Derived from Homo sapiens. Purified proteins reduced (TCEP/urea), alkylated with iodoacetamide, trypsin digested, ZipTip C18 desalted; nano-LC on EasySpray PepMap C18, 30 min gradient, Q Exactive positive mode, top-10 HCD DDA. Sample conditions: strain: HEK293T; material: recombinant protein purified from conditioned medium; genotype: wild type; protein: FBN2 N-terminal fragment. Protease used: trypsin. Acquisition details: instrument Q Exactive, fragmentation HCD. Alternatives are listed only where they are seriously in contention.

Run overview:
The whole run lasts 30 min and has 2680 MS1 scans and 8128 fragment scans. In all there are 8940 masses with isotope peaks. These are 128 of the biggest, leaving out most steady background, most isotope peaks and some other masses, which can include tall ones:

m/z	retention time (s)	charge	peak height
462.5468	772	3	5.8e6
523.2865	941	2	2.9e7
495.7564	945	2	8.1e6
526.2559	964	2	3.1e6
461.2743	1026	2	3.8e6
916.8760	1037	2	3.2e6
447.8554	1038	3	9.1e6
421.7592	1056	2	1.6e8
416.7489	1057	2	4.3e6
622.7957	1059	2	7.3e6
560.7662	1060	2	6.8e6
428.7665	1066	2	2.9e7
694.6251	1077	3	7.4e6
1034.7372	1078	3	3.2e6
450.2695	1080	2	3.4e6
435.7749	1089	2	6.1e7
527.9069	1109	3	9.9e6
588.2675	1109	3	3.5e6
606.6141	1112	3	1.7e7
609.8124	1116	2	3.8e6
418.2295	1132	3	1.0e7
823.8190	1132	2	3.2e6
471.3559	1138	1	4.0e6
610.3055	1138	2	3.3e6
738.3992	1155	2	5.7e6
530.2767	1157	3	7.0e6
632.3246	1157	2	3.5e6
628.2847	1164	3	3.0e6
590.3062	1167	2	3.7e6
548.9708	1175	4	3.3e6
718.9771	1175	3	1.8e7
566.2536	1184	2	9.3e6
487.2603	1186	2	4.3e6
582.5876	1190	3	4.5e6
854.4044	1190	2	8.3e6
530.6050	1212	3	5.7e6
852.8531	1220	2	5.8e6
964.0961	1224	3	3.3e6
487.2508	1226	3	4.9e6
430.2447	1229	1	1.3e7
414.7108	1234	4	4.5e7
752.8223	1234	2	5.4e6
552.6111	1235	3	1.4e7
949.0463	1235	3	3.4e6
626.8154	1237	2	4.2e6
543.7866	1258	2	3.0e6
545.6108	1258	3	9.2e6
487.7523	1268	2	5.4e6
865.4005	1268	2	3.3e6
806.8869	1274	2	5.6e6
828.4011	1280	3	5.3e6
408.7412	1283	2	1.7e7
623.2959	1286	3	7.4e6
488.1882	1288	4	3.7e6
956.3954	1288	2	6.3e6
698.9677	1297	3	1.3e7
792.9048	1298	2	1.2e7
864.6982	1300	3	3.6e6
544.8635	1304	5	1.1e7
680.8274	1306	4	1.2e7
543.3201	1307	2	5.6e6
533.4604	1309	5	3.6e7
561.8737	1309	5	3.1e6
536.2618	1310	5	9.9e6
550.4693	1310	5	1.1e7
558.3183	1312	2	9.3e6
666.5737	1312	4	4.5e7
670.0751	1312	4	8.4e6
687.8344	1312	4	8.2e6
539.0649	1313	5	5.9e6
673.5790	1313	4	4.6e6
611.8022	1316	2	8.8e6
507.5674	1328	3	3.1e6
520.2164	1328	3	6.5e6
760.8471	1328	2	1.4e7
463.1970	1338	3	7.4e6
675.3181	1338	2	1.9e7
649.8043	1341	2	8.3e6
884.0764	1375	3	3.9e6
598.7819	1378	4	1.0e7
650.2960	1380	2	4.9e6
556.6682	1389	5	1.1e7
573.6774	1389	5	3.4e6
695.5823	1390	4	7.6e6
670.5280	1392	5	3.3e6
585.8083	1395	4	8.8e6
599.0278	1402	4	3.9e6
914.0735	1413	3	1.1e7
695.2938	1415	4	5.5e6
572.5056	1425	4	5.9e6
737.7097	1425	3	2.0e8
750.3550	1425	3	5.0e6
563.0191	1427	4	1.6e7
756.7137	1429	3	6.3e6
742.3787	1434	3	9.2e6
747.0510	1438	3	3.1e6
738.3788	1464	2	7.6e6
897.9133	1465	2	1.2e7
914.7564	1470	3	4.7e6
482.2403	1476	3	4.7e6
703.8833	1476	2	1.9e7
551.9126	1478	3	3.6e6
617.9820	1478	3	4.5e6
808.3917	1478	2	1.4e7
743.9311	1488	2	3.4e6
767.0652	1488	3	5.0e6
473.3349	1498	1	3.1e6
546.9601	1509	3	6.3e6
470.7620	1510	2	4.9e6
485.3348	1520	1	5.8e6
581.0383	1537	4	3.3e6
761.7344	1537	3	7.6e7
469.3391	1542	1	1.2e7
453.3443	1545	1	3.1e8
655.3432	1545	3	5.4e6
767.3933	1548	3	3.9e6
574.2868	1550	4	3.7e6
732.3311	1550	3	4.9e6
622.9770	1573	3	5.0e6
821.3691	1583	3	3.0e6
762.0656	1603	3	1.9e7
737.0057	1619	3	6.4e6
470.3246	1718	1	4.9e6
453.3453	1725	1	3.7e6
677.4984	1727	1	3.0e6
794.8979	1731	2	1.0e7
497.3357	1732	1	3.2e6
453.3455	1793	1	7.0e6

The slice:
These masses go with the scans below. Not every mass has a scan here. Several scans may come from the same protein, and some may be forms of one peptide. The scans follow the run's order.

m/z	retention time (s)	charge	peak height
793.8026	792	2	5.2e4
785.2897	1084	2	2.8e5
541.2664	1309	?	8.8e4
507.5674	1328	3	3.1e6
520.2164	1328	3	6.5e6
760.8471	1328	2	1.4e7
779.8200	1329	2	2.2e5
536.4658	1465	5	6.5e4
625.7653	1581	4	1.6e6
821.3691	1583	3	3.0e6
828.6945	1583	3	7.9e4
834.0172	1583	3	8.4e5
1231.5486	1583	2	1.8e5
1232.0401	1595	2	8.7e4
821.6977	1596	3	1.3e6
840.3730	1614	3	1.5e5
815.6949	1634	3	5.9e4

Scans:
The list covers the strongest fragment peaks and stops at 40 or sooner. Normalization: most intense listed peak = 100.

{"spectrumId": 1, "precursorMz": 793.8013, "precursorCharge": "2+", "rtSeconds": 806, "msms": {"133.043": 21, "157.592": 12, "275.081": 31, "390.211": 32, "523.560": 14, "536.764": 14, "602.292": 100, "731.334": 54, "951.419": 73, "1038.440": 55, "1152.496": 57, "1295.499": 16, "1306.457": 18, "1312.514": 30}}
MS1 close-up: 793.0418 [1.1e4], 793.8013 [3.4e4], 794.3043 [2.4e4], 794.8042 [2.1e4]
Shortlist:
1. C[+57.0215]NC[+57.0215]NSGYEPDASGR - very high
Interpreted peaks:
390.211  y4
602.292  y6 +PD
731.334  y7 +E
951.419  y9 +GY
1152.496  y11 +NS
1312.514  y12 +C[+57.0215]
275.081  b2 +C[+57.0215]N
1295.499  y12-NH3
133.043  a1

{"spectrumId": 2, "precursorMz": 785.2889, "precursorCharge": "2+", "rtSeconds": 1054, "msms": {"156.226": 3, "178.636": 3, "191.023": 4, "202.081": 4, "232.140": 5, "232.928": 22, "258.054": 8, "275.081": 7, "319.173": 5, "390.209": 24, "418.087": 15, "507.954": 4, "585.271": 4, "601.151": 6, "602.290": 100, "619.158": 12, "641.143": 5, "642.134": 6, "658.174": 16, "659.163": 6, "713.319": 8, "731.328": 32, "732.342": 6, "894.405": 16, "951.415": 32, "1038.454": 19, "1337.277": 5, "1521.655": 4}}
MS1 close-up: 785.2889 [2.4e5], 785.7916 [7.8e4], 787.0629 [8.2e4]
Relative to scan 1, the neutral mass is about 17.02 Da lighter. The peaks in common include scan 1's b2, y4, y6, y7 and y9.
Shortlist:
1. C[+57.0215]NC[+57.0215]N[-17.0265]SGYEPDASGR - low
2. C[+57.0215]N[-17.0265]C[+57.0215]NSGYEPDASGR - very low
The fragments leave the site open.
Interpreted peaks (first sequence):
232.140  y2 +GR
319.173  y3 +S
390.209  y4 +A
602.290  y6 +PD
731.328  y7 +E
951.415  y9 +GY
1038.454  y10 +S
275.081  b2 +C[+57.0215]N
619.158  b5 +C[+57.0215]N[-17.0265]S
713.319  y7-H2O
258.054  b2-NH3
418.087  b3-NH3
601.151  b5-H2O
658.174  b6-H2O

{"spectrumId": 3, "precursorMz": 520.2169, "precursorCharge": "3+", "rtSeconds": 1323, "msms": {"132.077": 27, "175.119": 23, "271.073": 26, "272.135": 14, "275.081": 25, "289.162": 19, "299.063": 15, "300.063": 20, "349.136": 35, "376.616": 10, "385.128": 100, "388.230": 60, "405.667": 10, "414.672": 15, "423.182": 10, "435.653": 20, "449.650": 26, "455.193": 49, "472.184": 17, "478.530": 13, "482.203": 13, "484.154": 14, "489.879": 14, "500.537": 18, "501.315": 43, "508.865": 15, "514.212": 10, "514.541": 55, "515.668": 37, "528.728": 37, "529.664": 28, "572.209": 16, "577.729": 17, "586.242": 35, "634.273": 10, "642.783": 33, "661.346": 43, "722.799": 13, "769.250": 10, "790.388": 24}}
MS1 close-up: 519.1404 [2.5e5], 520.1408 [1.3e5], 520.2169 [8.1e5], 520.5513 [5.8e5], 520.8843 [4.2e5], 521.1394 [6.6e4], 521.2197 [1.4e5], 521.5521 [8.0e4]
Shortlist: no peptide assigned

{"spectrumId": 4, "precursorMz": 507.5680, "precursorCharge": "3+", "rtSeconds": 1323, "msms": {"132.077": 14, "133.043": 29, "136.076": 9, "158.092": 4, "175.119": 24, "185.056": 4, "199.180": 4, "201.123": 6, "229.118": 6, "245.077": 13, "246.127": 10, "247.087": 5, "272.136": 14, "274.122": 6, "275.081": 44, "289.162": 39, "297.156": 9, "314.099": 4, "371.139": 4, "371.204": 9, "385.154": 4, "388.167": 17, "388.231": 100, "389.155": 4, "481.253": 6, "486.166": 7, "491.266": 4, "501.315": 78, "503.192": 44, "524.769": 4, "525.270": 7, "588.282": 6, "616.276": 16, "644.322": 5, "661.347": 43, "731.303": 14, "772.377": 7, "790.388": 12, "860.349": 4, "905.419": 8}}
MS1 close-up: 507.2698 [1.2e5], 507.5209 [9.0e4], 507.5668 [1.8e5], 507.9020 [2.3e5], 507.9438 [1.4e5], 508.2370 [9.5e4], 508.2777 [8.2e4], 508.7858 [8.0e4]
Shortlist:
1. NC[+57.0215]IDIDEC[+57.0215]LVNR - very high
Interpreted peaks:
175.119  y1 +R
289.162  y2 +N
388.231  y3 +V
501.315  y4 +L
661.347  y5 +C[+57.0215]
790.388  y6 +E
905.419  y7 +D
275.081  b2 +NC[+57.0215]
388.167  b3 +I
503.192  b4 +D
616.276  b5 +I
731.303  b6 +D
860.349  b7 +E
158.092  y1-NH3
272.136  y2-NH3
371.204  y3-NH3
644.322  y5-NH3
772.377  y6-H2O
371.139  b3-NH3
486.166  b4-NH3
247.087  a2
588.282  a5
201.123  internal ID-CO
229.118  internal ID
245.077  internal DE
246.127  internal C[+57.0215]I-CO
274.122  internal C[+57.0215]I
133.043  imm C(cam)

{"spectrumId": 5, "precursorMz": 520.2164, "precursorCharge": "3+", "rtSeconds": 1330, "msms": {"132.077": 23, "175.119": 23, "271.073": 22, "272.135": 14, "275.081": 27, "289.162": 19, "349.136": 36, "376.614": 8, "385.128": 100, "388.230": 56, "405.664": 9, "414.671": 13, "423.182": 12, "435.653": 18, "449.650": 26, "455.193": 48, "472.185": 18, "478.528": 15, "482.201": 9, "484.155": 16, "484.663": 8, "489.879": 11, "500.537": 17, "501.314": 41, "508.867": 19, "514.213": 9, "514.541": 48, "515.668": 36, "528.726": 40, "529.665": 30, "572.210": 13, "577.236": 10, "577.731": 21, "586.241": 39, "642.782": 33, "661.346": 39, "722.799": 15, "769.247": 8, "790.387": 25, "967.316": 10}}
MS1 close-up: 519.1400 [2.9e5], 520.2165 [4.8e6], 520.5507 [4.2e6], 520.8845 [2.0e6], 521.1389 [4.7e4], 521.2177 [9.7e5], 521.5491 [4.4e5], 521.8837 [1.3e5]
Shortlist: not identified

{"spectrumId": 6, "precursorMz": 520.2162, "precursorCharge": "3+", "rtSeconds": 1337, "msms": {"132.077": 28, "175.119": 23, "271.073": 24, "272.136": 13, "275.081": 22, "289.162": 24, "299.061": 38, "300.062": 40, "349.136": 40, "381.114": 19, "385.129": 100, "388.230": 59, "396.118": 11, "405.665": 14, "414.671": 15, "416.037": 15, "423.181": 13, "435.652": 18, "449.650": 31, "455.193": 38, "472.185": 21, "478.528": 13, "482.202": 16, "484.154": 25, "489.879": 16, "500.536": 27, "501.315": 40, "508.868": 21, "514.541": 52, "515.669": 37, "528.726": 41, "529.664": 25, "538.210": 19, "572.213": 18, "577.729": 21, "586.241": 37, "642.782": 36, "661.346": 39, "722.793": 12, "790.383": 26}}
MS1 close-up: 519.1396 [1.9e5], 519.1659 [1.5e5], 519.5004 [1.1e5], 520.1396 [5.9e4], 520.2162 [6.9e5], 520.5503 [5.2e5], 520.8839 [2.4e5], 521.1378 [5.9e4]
Against scan 4, this peptide measures about 37.94 Da heavier. Recurring here: scan 4's b2, y1, y2, y3, y4, y5 and y6.
Shortlist:
1. NC[+57.0215]IDIDEC[+57.0215]LVNR and a calcium ion in place of two protons (+37.947 Da), position not fixed by the fragments - high
Interpreted peaks:
175.119  y1 +R
289.162  y2 +N
388.230  y3 +V
501.315  y4 +L
661.346  y5 +C[+57.0215]
790.383  y6 +E
472.185  y7++ +D[+37.9469]
528.726  y8++ +I
586.241  y9++ +D
642.782  y10++ +I
722.793  y11++ +C[+57.0215]
482.202  y11+++
275.081  b2 +NC[+57.0215]
272.136  y2-NH3
577.729  y9-NH3++
514.541  precursor-NH3+++

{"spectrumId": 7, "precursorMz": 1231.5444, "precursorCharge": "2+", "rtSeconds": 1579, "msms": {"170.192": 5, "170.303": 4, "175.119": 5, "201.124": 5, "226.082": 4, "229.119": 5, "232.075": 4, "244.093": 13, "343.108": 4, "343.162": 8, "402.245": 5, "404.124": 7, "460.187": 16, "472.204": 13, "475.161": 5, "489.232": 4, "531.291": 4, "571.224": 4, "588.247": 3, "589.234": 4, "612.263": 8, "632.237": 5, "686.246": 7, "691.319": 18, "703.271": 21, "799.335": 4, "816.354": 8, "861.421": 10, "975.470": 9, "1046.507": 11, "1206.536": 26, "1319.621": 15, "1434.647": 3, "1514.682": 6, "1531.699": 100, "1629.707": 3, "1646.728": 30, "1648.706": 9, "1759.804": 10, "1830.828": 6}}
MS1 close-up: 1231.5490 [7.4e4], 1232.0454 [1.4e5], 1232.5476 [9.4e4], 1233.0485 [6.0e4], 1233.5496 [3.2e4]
Shortlist:
1. DINEC[+57.0215]ALDPDIC[+57.0215]ANGIC[+57.0215]ENLR - very high
Interpreted peaks:
175.119  y1 +R
402.245  y3 +NL
531.291  y4 +E
691.319  y5 +C[+57.0215]
861.421  y7 +GI
975.470  y8 +N
1046.507  y9 +A
1206.536  y10 +C[+57.0215]
1319.621  y11 +I
1434.647  y12 +D
1531.699  y13 +P
1646.728  y14 +D
1759.804  y15 +L
1830.828  y16 +A
229.119  b2 +DI
343.162  b3 +N
472.204  b4 +E
632.237  b5 +C[+57.0215]
703.271  b6 +A
816.354  b7 +L
1514.682  y13-NH3
1629.707  y14-NH3
686.246  b6-NH3
799.335  b7-NH3
201.124  a2
226.082  internal NE-H2O
232.075  internal C[+57.0215]A
244.093  internal NE
404.124  internal NEC[+57.0215]
460.187  internal C[+57.0215]ALD
475.161  internal NEC[+57.0215]A

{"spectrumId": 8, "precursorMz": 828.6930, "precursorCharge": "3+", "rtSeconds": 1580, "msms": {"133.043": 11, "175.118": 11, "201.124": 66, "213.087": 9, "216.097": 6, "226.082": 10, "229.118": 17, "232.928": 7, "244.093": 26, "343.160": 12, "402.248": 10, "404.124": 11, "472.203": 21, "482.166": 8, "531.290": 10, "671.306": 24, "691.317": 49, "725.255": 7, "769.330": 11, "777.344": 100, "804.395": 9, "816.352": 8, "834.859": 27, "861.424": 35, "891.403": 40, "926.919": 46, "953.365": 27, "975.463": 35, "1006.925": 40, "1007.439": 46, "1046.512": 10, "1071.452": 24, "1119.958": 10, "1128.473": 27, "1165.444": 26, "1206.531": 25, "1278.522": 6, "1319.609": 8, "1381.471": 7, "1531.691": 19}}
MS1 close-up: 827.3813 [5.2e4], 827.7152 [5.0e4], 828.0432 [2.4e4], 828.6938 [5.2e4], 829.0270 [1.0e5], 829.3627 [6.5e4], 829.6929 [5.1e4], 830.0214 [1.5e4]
Relative to scan 7, the neutral mass is about 21.98 Da heavier. Shared peaks include scan 7's y4, y5, y7, y8, y9, y10, y11 and y13.
Shortlist:
1. DINEC[+57.0215]ALDPDIC[+57.0215]ANGIC[+57.0215]ENLR + a sodium ion in place of a proton (+21.982 Da) (site open) - high
Interpreted peaks:
175.118  y1 +R
402.248  y3 +NL
531.290  y4 +E
691.317  y5 +C[+57.0215]
804.395  y6 +I
861.424  y7 +G
975.463  y8 +N
1046.512  y9 +A
1206.531  y10 +C[+57.0215]
1319.609  y11 +I
1531.691  y13 +PD
834.859  y14++ +D[+21.9819]
891.403  y15++ +L
926.919  y16++ +A
1006.925  y17++ +C[+57.0215]
1071.452  y18++ +E
1128.473  y19++ +N
229.118  b2 +DI
343.160  b3 +N
472.203  b4 +E
816.352  b7 +C[+57.0215]AL
953.365  b8 +D[+21.9819]
1165.444  b10 +PD
1278.522  b11 +I
1119.958  y19-NH3++
201.124  a2
213.087  internal PD
216.097  internal NE-CO
226.082  internal NE-H2O
244.093  internal NE
404.124  internal NEC[+57.0215]
482.166  internal C[+57.0215]ALD[+21.9819]
133.043  imm C(cam)

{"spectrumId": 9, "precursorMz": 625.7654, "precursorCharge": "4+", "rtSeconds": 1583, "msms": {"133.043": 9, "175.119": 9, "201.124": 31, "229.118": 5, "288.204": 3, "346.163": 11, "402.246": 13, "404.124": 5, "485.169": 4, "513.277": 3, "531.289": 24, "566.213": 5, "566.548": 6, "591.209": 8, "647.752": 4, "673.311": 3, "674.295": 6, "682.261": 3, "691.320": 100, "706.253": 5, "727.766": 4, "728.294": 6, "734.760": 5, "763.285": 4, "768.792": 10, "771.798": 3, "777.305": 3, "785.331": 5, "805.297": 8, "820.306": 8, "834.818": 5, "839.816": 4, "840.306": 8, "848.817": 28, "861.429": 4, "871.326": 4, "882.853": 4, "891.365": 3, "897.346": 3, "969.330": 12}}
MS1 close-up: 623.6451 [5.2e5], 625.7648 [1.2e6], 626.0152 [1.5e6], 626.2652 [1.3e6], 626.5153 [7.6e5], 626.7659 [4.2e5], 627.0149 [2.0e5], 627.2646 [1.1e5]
Shortlist:
1. DINEC[+57.0215]ALDPDIC[+57.0215]ANGIC[+57.0215]ENLR, carrying a calcium ion in place of two protons (+37.947 Da) at an undetermined site - low
Interpreted peaks:
175.119  y1 +R
288.204  y2 +L
402.246  y3 +N
531.289  y4 +E
691.320  y5 +C[+57.0215]
346.163  y5++
861.429  y7 +GI
229.118  b2 +DI
969.330  b8
513.277  y4-H2O
673.311  y5-H2O
674.295  y5-NH3
201.124  a2
404.124  internal C[+57.0215]EN
133.043  imm C(cam)

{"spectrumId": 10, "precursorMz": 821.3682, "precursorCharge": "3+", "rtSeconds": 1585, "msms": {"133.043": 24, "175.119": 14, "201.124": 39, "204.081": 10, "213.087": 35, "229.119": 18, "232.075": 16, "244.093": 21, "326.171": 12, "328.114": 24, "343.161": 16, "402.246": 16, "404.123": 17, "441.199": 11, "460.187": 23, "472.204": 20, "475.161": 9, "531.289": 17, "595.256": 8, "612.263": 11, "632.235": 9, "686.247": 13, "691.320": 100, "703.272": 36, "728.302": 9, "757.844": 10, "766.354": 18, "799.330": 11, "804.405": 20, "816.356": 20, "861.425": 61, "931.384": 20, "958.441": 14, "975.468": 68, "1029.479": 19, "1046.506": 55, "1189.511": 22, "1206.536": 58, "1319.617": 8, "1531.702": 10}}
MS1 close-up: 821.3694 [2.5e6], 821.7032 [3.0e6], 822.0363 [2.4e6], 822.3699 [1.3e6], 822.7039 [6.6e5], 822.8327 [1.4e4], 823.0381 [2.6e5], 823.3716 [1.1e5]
The same neutral mass as scan 7, in a different charge state and at about the same time. Recurring here: that scan's y4, y5, y7, y8, y9, y10, y11 and y13.
Shortlist:
1. DINEC[+57.0215]ALDPDIC[+57.0215]ANGIC[+57.0215]ENLR - very high
Interpreted peaks:
175.119  y1 +R
402.246  y3 +NL
531.289  y4 +E
691.320  y5 +C[+57.0215]
804.405  y6 +I
861.425  y7 +G
975.468  y8 +N
1046.506  y9 +A
1206.536  y10 +C[+57.0215]
1319.617  y11 +I
1531.702  y13 +PD
766.354  y13++
229.119  b2 +DI
343.161  b3 +N
472.204  b4 +E
632.235  b5 +C[+57.0215]
703.272  b6 +A
816.356  b7 +L
931.384  b8 +D
958.441  y8-NH3
1029.479  y9-NH3
1189.511  y10-NH3
595.256  y10-NH3++
757.844  y13-NH3++
686.247  b6-NH3
799.330  b7-NH3
201.124  a2
204.081  internal C[+57.0215]A-CO
213.087  internal DP
232.075  internal C[+57.0215]A
244.093  internal NE
326.171  internal LDP
328.114  internal DPD
404.123  internal NEC[+57.0215]
441.199  internal LDPD
460.187  internal C[+57.0215]ALD
475.161  internal NEC[+57.0215]A
133.043  imm C(cam)

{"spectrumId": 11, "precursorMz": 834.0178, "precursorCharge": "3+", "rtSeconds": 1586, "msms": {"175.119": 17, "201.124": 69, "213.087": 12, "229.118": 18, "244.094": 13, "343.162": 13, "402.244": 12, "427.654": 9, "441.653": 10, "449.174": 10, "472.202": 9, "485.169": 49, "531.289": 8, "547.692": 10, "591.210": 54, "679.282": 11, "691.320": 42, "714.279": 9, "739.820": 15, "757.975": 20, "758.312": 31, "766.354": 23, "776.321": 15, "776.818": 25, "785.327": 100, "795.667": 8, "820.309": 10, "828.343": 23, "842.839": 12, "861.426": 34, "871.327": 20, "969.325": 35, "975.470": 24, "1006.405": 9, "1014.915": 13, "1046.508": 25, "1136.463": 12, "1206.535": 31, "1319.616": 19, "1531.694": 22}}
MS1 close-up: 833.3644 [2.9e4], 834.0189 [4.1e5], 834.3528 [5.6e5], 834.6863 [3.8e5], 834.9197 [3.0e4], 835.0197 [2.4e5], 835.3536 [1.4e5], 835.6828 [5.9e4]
Against scan 10, this peptide measures about 37.95 Da heavier. Recurring here: that scan's y5, y7, y8, y9, y10, y11, y13 and y13++. Moved by the same mass: scan 10's b8 to 969.325.
Shortlist:
1. DINEC[+57.0215]ALDPDIC[+57.0215]ANGIC[+57.0215]ENLR, carrying a potassium ion in place of a proton (+37.956 Da) at an undetermined site - high
Interpreted peaks:
175.119  y1 +R
402.244  y3 +NL
531.289  y4 +E
691.320  y5 +C[+57.0215]
861.426  y7 +GI
975.470  y8 +N
1046.508  y9 +A
1206.535  y10 +C[+57.0215]
1319.616  y11 +I
1531.694  y13 +PD
766.354  y13++
842.839  y14++ +D[+37.9559]
1014.915  y17++ +C[+57.0215]AL
1136.463  y19++ +NE
757.975  y19+++
795.667  y20+++ +I
229.118  b2 +DI
343.162  b3 +N
472.202  b4 +E
969.325  b8
1006.405  y17-NH3++
201.124  a2
828.343  precursor-NH3+++
213.087  internal PD
244.094  internal NE
758.312  y19+++ isotope

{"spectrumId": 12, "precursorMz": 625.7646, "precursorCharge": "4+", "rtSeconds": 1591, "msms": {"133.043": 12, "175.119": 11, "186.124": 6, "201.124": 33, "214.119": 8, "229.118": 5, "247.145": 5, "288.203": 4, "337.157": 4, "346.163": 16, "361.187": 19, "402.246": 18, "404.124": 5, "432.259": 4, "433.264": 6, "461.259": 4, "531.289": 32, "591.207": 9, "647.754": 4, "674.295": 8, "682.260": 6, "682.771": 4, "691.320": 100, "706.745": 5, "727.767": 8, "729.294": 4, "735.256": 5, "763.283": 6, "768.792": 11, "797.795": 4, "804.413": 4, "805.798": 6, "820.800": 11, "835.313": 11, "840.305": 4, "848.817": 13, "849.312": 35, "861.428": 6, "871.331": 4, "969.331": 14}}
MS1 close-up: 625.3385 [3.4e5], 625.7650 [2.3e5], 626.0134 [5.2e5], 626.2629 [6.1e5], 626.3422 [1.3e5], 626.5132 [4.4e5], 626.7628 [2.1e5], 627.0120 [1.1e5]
Shortlist:
1. DINEC[+57.0215]ALDPDIC[+57.0215]ANGIC[+57.0215]ENLR with a potassium ion in place of a proton (+37.956 Da); the site is not settled - low
Interpreted peaks:
175.119  y1 +R
288.203  y2 +L
402.246  y3 +N
531.289  y4 +E
691.320  y5 +C[+57.0215]
346.163  y5++
861.428  y7 +GI
229.118  b2 +DI
969.331  b8
674.295  y5-NH3
337.157  y5-H2O++
201.124  a2
404.124  internal C[+57.0215]EN
133.043  imm C(cam)

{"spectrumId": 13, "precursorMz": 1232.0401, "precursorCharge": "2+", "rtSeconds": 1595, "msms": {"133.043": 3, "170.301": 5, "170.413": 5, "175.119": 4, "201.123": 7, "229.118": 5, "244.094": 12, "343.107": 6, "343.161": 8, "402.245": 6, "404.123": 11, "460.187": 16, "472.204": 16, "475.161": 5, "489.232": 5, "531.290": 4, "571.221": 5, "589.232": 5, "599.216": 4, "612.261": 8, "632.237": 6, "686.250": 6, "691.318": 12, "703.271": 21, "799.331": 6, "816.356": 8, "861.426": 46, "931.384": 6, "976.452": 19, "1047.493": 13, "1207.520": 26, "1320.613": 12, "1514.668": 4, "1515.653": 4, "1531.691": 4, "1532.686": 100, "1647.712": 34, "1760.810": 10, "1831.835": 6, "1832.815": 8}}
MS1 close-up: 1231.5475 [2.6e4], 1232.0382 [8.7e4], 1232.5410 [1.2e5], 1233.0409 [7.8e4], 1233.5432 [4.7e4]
Compared with scan 10, this peptide measures about 0.98 Da heavier. The peaks in common include scan 10's b6, b7, b8, y1, y3, y4, y5 and y7. Moved by the same mass: that scan's y8 to 976.452, y9 to 1047.493, y10 to 1207.520, y11 to 1320.613, y13 to 1532.686.
Shortlist:
1. DINEC[+57.0215]ALDPDIC[+57.0215]AN[+0.9840]GIC[+57.0215]ENLR - very high
Interpreted peaks:
175.119  y1 +R
402.245  y3 +NL
531.290  y4 +E
691.318  y5 +C[+57.0215]
861.426  y7 +GI
976.452  y8 +N[+0.9840]
1047.493  y9 +A
1207.520  y10 +C[+57.0215]
1320.613  y11 +I
1532.686  y13 +PD
1647.712  y14 +D
1760.810  y15 +L
1831.835  y16 +A
229.118  b2 +DI
343.161  b3 +N
472.204  b4 +E
632.237  b5 +C[+57.0215]
703.271  b6 +A
816.356  b7 +L
931.384  b8 +D
1514.668  y13-H2O
1515.653  y13-NH3
686.250  b6-NH3
799.331  b7-NH3
201.123  a2
244.094  internal NE
404.123  internal NEC[+57.0215]
460.187  internal C[+57.0215]ALD
475.161  internal NEC[+57.0215]A
133.043  imm C(cam)

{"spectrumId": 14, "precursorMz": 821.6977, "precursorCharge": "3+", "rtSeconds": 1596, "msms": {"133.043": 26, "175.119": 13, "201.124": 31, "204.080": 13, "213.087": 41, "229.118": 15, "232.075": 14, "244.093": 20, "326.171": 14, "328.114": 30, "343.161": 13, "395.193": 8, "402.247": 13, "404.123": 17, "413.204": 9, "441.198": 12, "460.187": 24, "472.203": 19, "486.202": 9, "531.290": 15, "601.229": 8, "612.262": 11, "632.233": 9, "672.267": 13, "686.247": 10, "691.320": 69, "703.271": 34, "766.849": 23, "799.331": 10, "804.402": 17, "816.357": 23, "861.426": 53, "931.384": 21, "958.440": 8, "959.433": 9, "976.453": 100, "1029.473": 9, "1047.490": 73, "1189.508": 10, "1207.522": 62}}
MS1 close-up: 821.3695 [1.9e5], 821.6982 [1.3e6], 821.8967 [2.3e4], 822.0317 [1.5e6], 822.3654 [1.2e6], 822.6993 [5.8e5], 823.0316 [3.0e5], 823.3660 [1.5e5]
Same neutral mass as scan 13, at another charge and at about the same time. Shared peaks include that scan's y1, y3, y4, y5, y7, y8, y9 and y10.
Shortlist:
1. DINEC[+57.0215]ALDPDIC[+57.0215]AN[+0.9840]GIC[+57.0215]ENLR - very high
Interpreted peaks:
175.119  y1 +R
402.247  y3 +NL
531.290  y4 +E
691.320  y5 +C[+57.0215]
804.402  y6 +I
861.426  y7 +G
976.453  y8 +N[+0.9840]
1047.490  y9 +A
1207.522  y10 +C[+57.0215]
766.849  y13++ +PDI
229.118  b2 +DI
343.161  b3 +N
472.203  b4 +E
632.233  b5 +C[+57.0215]
703.271  b6 +A
816.357  b7 +L
931.384  b8 +D
958.440  y8-H2O
959.433  y8-NH3
1029.473  y9-H2O
1189.508  y10-H2O
686.247  b6-NH3
799.331  b7-NH3
201.124  a2
204.080  internal C[+57.0215]A-CO
213.087  internal DP
232.075  internal C[+57.0215]A
244.093  internal NE
326.171  internal LDP
328.114  internal DPD
404.123  internal NEC[+57.0215]
441.198  internal LDPD
460.187  internal C[+57.0215]ALD
486.202  internal PDIC[+57.0215]
672.267  internal PDIC[+57.0215]AN[+0.9840]
133.043  imm C(cam)

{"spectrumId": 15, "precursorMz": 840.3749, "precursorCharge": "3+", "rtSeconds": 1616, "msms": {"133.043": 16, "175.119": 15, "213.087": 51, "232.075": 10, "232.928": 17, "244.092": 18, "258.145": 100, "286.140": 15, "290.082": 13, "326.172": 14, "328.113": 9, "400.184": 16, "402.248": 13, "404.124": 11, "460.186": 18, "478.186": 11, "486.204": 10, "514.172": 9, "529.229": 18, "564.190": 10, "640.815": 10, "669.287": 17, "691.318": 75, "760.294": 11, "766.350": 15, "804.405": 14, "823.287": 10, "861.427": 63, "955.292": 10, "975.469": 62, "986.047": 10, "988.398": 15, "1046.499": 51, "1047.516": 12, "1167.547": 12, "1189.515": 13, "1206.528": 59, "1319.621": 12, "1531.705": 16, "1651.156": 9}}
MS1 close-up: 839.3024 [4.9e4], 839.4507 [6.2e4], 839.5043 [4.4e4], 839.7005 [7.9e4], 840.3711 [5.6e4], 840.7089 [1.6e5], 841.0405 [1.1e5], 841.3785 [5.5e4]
Shortlist:
1. [+57.0215]-DINEC[+57.0215]ALDPDIC[+57.0215]ANGIC[+57.0215]ENLR - low
2. D[+57.0215]INEC[+57.0215]ALDPDIC[+57.0215]ANGIC[+57.0215]ENLR - very low
The fragments leave the site open.
Interpreted peaks (first sequence):
175.119  y1 +R
402.248  y3 +NL
691.318  y5 +C[+57.0215]E
804.405  y6 +I
861.427  y7 +G
975.469  y8 +N
1046.499  y9 +A
1206.528  y10 +C[+57.0215]
1319.621  y11 +I
1531.705  y13 +PD
766.350  y13++
286.140  b2 +[+57.0215]-DI
400.184  b3 +N
529.229  b4 +E
760.294  b6 +C[+57.0215]A
988.398  b8 +LD
1189.515  y10-NH3
258.145  a2
213.087  internal DP
232.075  internal C[+57.0215]A
244.092  internal NE
290.082  internal EC[+57.0215]
326.172  internal LDP
328.113  internal DPD
404.124  internal NEC[+57.0215]
460.186  internal C[+57.0215]ALD
486.204  internal PDIC[+57.0215]
133.043  imm C(cam)

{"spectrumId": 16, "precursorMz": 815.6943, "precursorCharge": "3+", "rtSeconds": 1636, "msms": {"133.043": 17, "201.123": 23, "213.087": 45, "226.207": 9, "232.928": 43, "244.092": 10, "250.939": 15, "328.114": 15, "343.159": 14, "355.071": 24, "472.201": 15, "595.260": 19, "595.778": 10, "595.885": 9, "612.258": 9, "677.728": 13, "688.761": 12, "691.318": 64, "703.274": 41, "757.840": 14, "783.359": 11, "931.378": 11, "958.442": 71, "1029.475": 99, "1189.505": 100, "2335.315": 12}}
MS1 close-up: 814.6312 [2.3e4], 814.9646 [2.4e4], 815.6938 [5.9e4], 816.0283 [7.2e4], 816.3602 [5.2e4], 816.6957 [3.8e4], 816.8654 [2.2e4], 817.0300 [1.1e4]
Shortlist:
1. DINEC[+57.0215]ALDPDIC[+57.0215]AN[-17.0265]GIC[+57.0215]ENLR - low
Interpreted peaks:
691.318  y5
958.442  y8 +N[-17.0265]GI
1029.475  y9 +A
1189.505  y10 +C[+57.0215]
595.260  y10++
757.840  y13++ +PDI
343.159  b3 +DIN
472.201  b4 +E
703.274  b6 +C[+57.0215]A
931.378  b8 +LD
201.123  a2
213.087  internal DP
244.092  internal NE
328.114  internal DPD
133.043  imm C(cam)

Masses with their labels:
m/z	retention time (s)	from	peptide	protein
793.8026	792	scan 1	C[+57.0215]NC[+57.0215]NSGYEPDASGR	FBN2
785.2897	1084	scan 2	C[+57.0215]NC[+57.0215]N[-17.0265]SGYEPDASGR (uncertain)	FBN2, if the peptide is right
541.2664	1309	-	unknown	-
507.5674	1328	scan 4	NC[+57.0215]IDIDEC[+57.0215]LVNR	FBN2
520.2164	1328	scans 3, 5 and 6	NC[+57.0215]IDIDEC[+57.0215]LVNR and a calcium ion in place of two protons (+37.947 Da), position not fixed by the fragments	FBN2
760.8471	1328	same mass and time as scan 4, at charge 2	NC[+57.0215]IDIDEC[+57.0215]LVNR	FBN2
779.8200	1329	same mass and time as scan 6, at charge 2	NC[+57.0215]IDIDEC[+57.0215]LVNR with a calcium ion in place of two protons (+37.947 Da) (unlocalised)	FBN2
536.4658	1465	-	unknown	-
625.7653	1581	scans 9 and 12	DINEC[+57.0215]ALDPDIC[+57.0215]ANGIC[+57.0215]ENLR, carrying a calcium ion in place of two protons (+37.947 Da) at an undetermined site (only a guess)	FBN2, if the peptide is right
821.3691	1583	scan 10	DINEC[+57.0215]ALDPDIC[+57.0215]ANGIC[+57.0215]ENLR	FBN2
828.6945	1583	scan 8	DINEC[+57.0215]ALDPDIC[+57.0215]ANGIC[+57.0215]ENLR and a sodium ion in place of a proton (+21.982 Da), position not fixed by the fragments	FBN2
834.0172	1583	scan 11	DINEC[+57.0215]ALDPDIC[+57.0215]ANGIC[+57.0215]ENLR and a potassium ion in place of a proton (+37.956 Da), position not fixed by the fragments	FBN2
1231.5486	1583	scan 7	DINEC[+57.0215]ALDPDIC[+57.0215]ANGIC[+57.0215]ENLR	FBN2
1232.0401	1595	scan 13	DINEC[+57.0215]ALDPDIC[+57.0215]AN[+0.9840]GIC[+57.0215]ENLR	FBN2
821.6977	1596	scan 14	DINEC[+57.0215]ALDPDIC[+57.0215]AN[+0.9840]GIC[+57.0215]ENLR	FBN2
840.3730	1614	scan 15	[+57.0215]-DINEC[+57.0215]ALDPDIC[+57.0215]ANGIC[+57.0215]ENLR (only a guess)	FBN2, if the peptide is right
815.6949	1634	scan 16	DINEC[+57.0215]ALDPDIC[+57.0215]AN[-17.0265]GIC[+57.0215]ENLR (only a guess)	FBN2, if the peptide is right

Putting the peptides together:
- Scans 1, 4, 6, 7, 8, 10, 11, 13 and 14: 3 peptides of Fibrillin-2 (FBN2, P35556). These scans cover residues 768-788 and 793-818 of its 2912 residues. Scans 2, 9, 12, 15 and 16 may belong here too.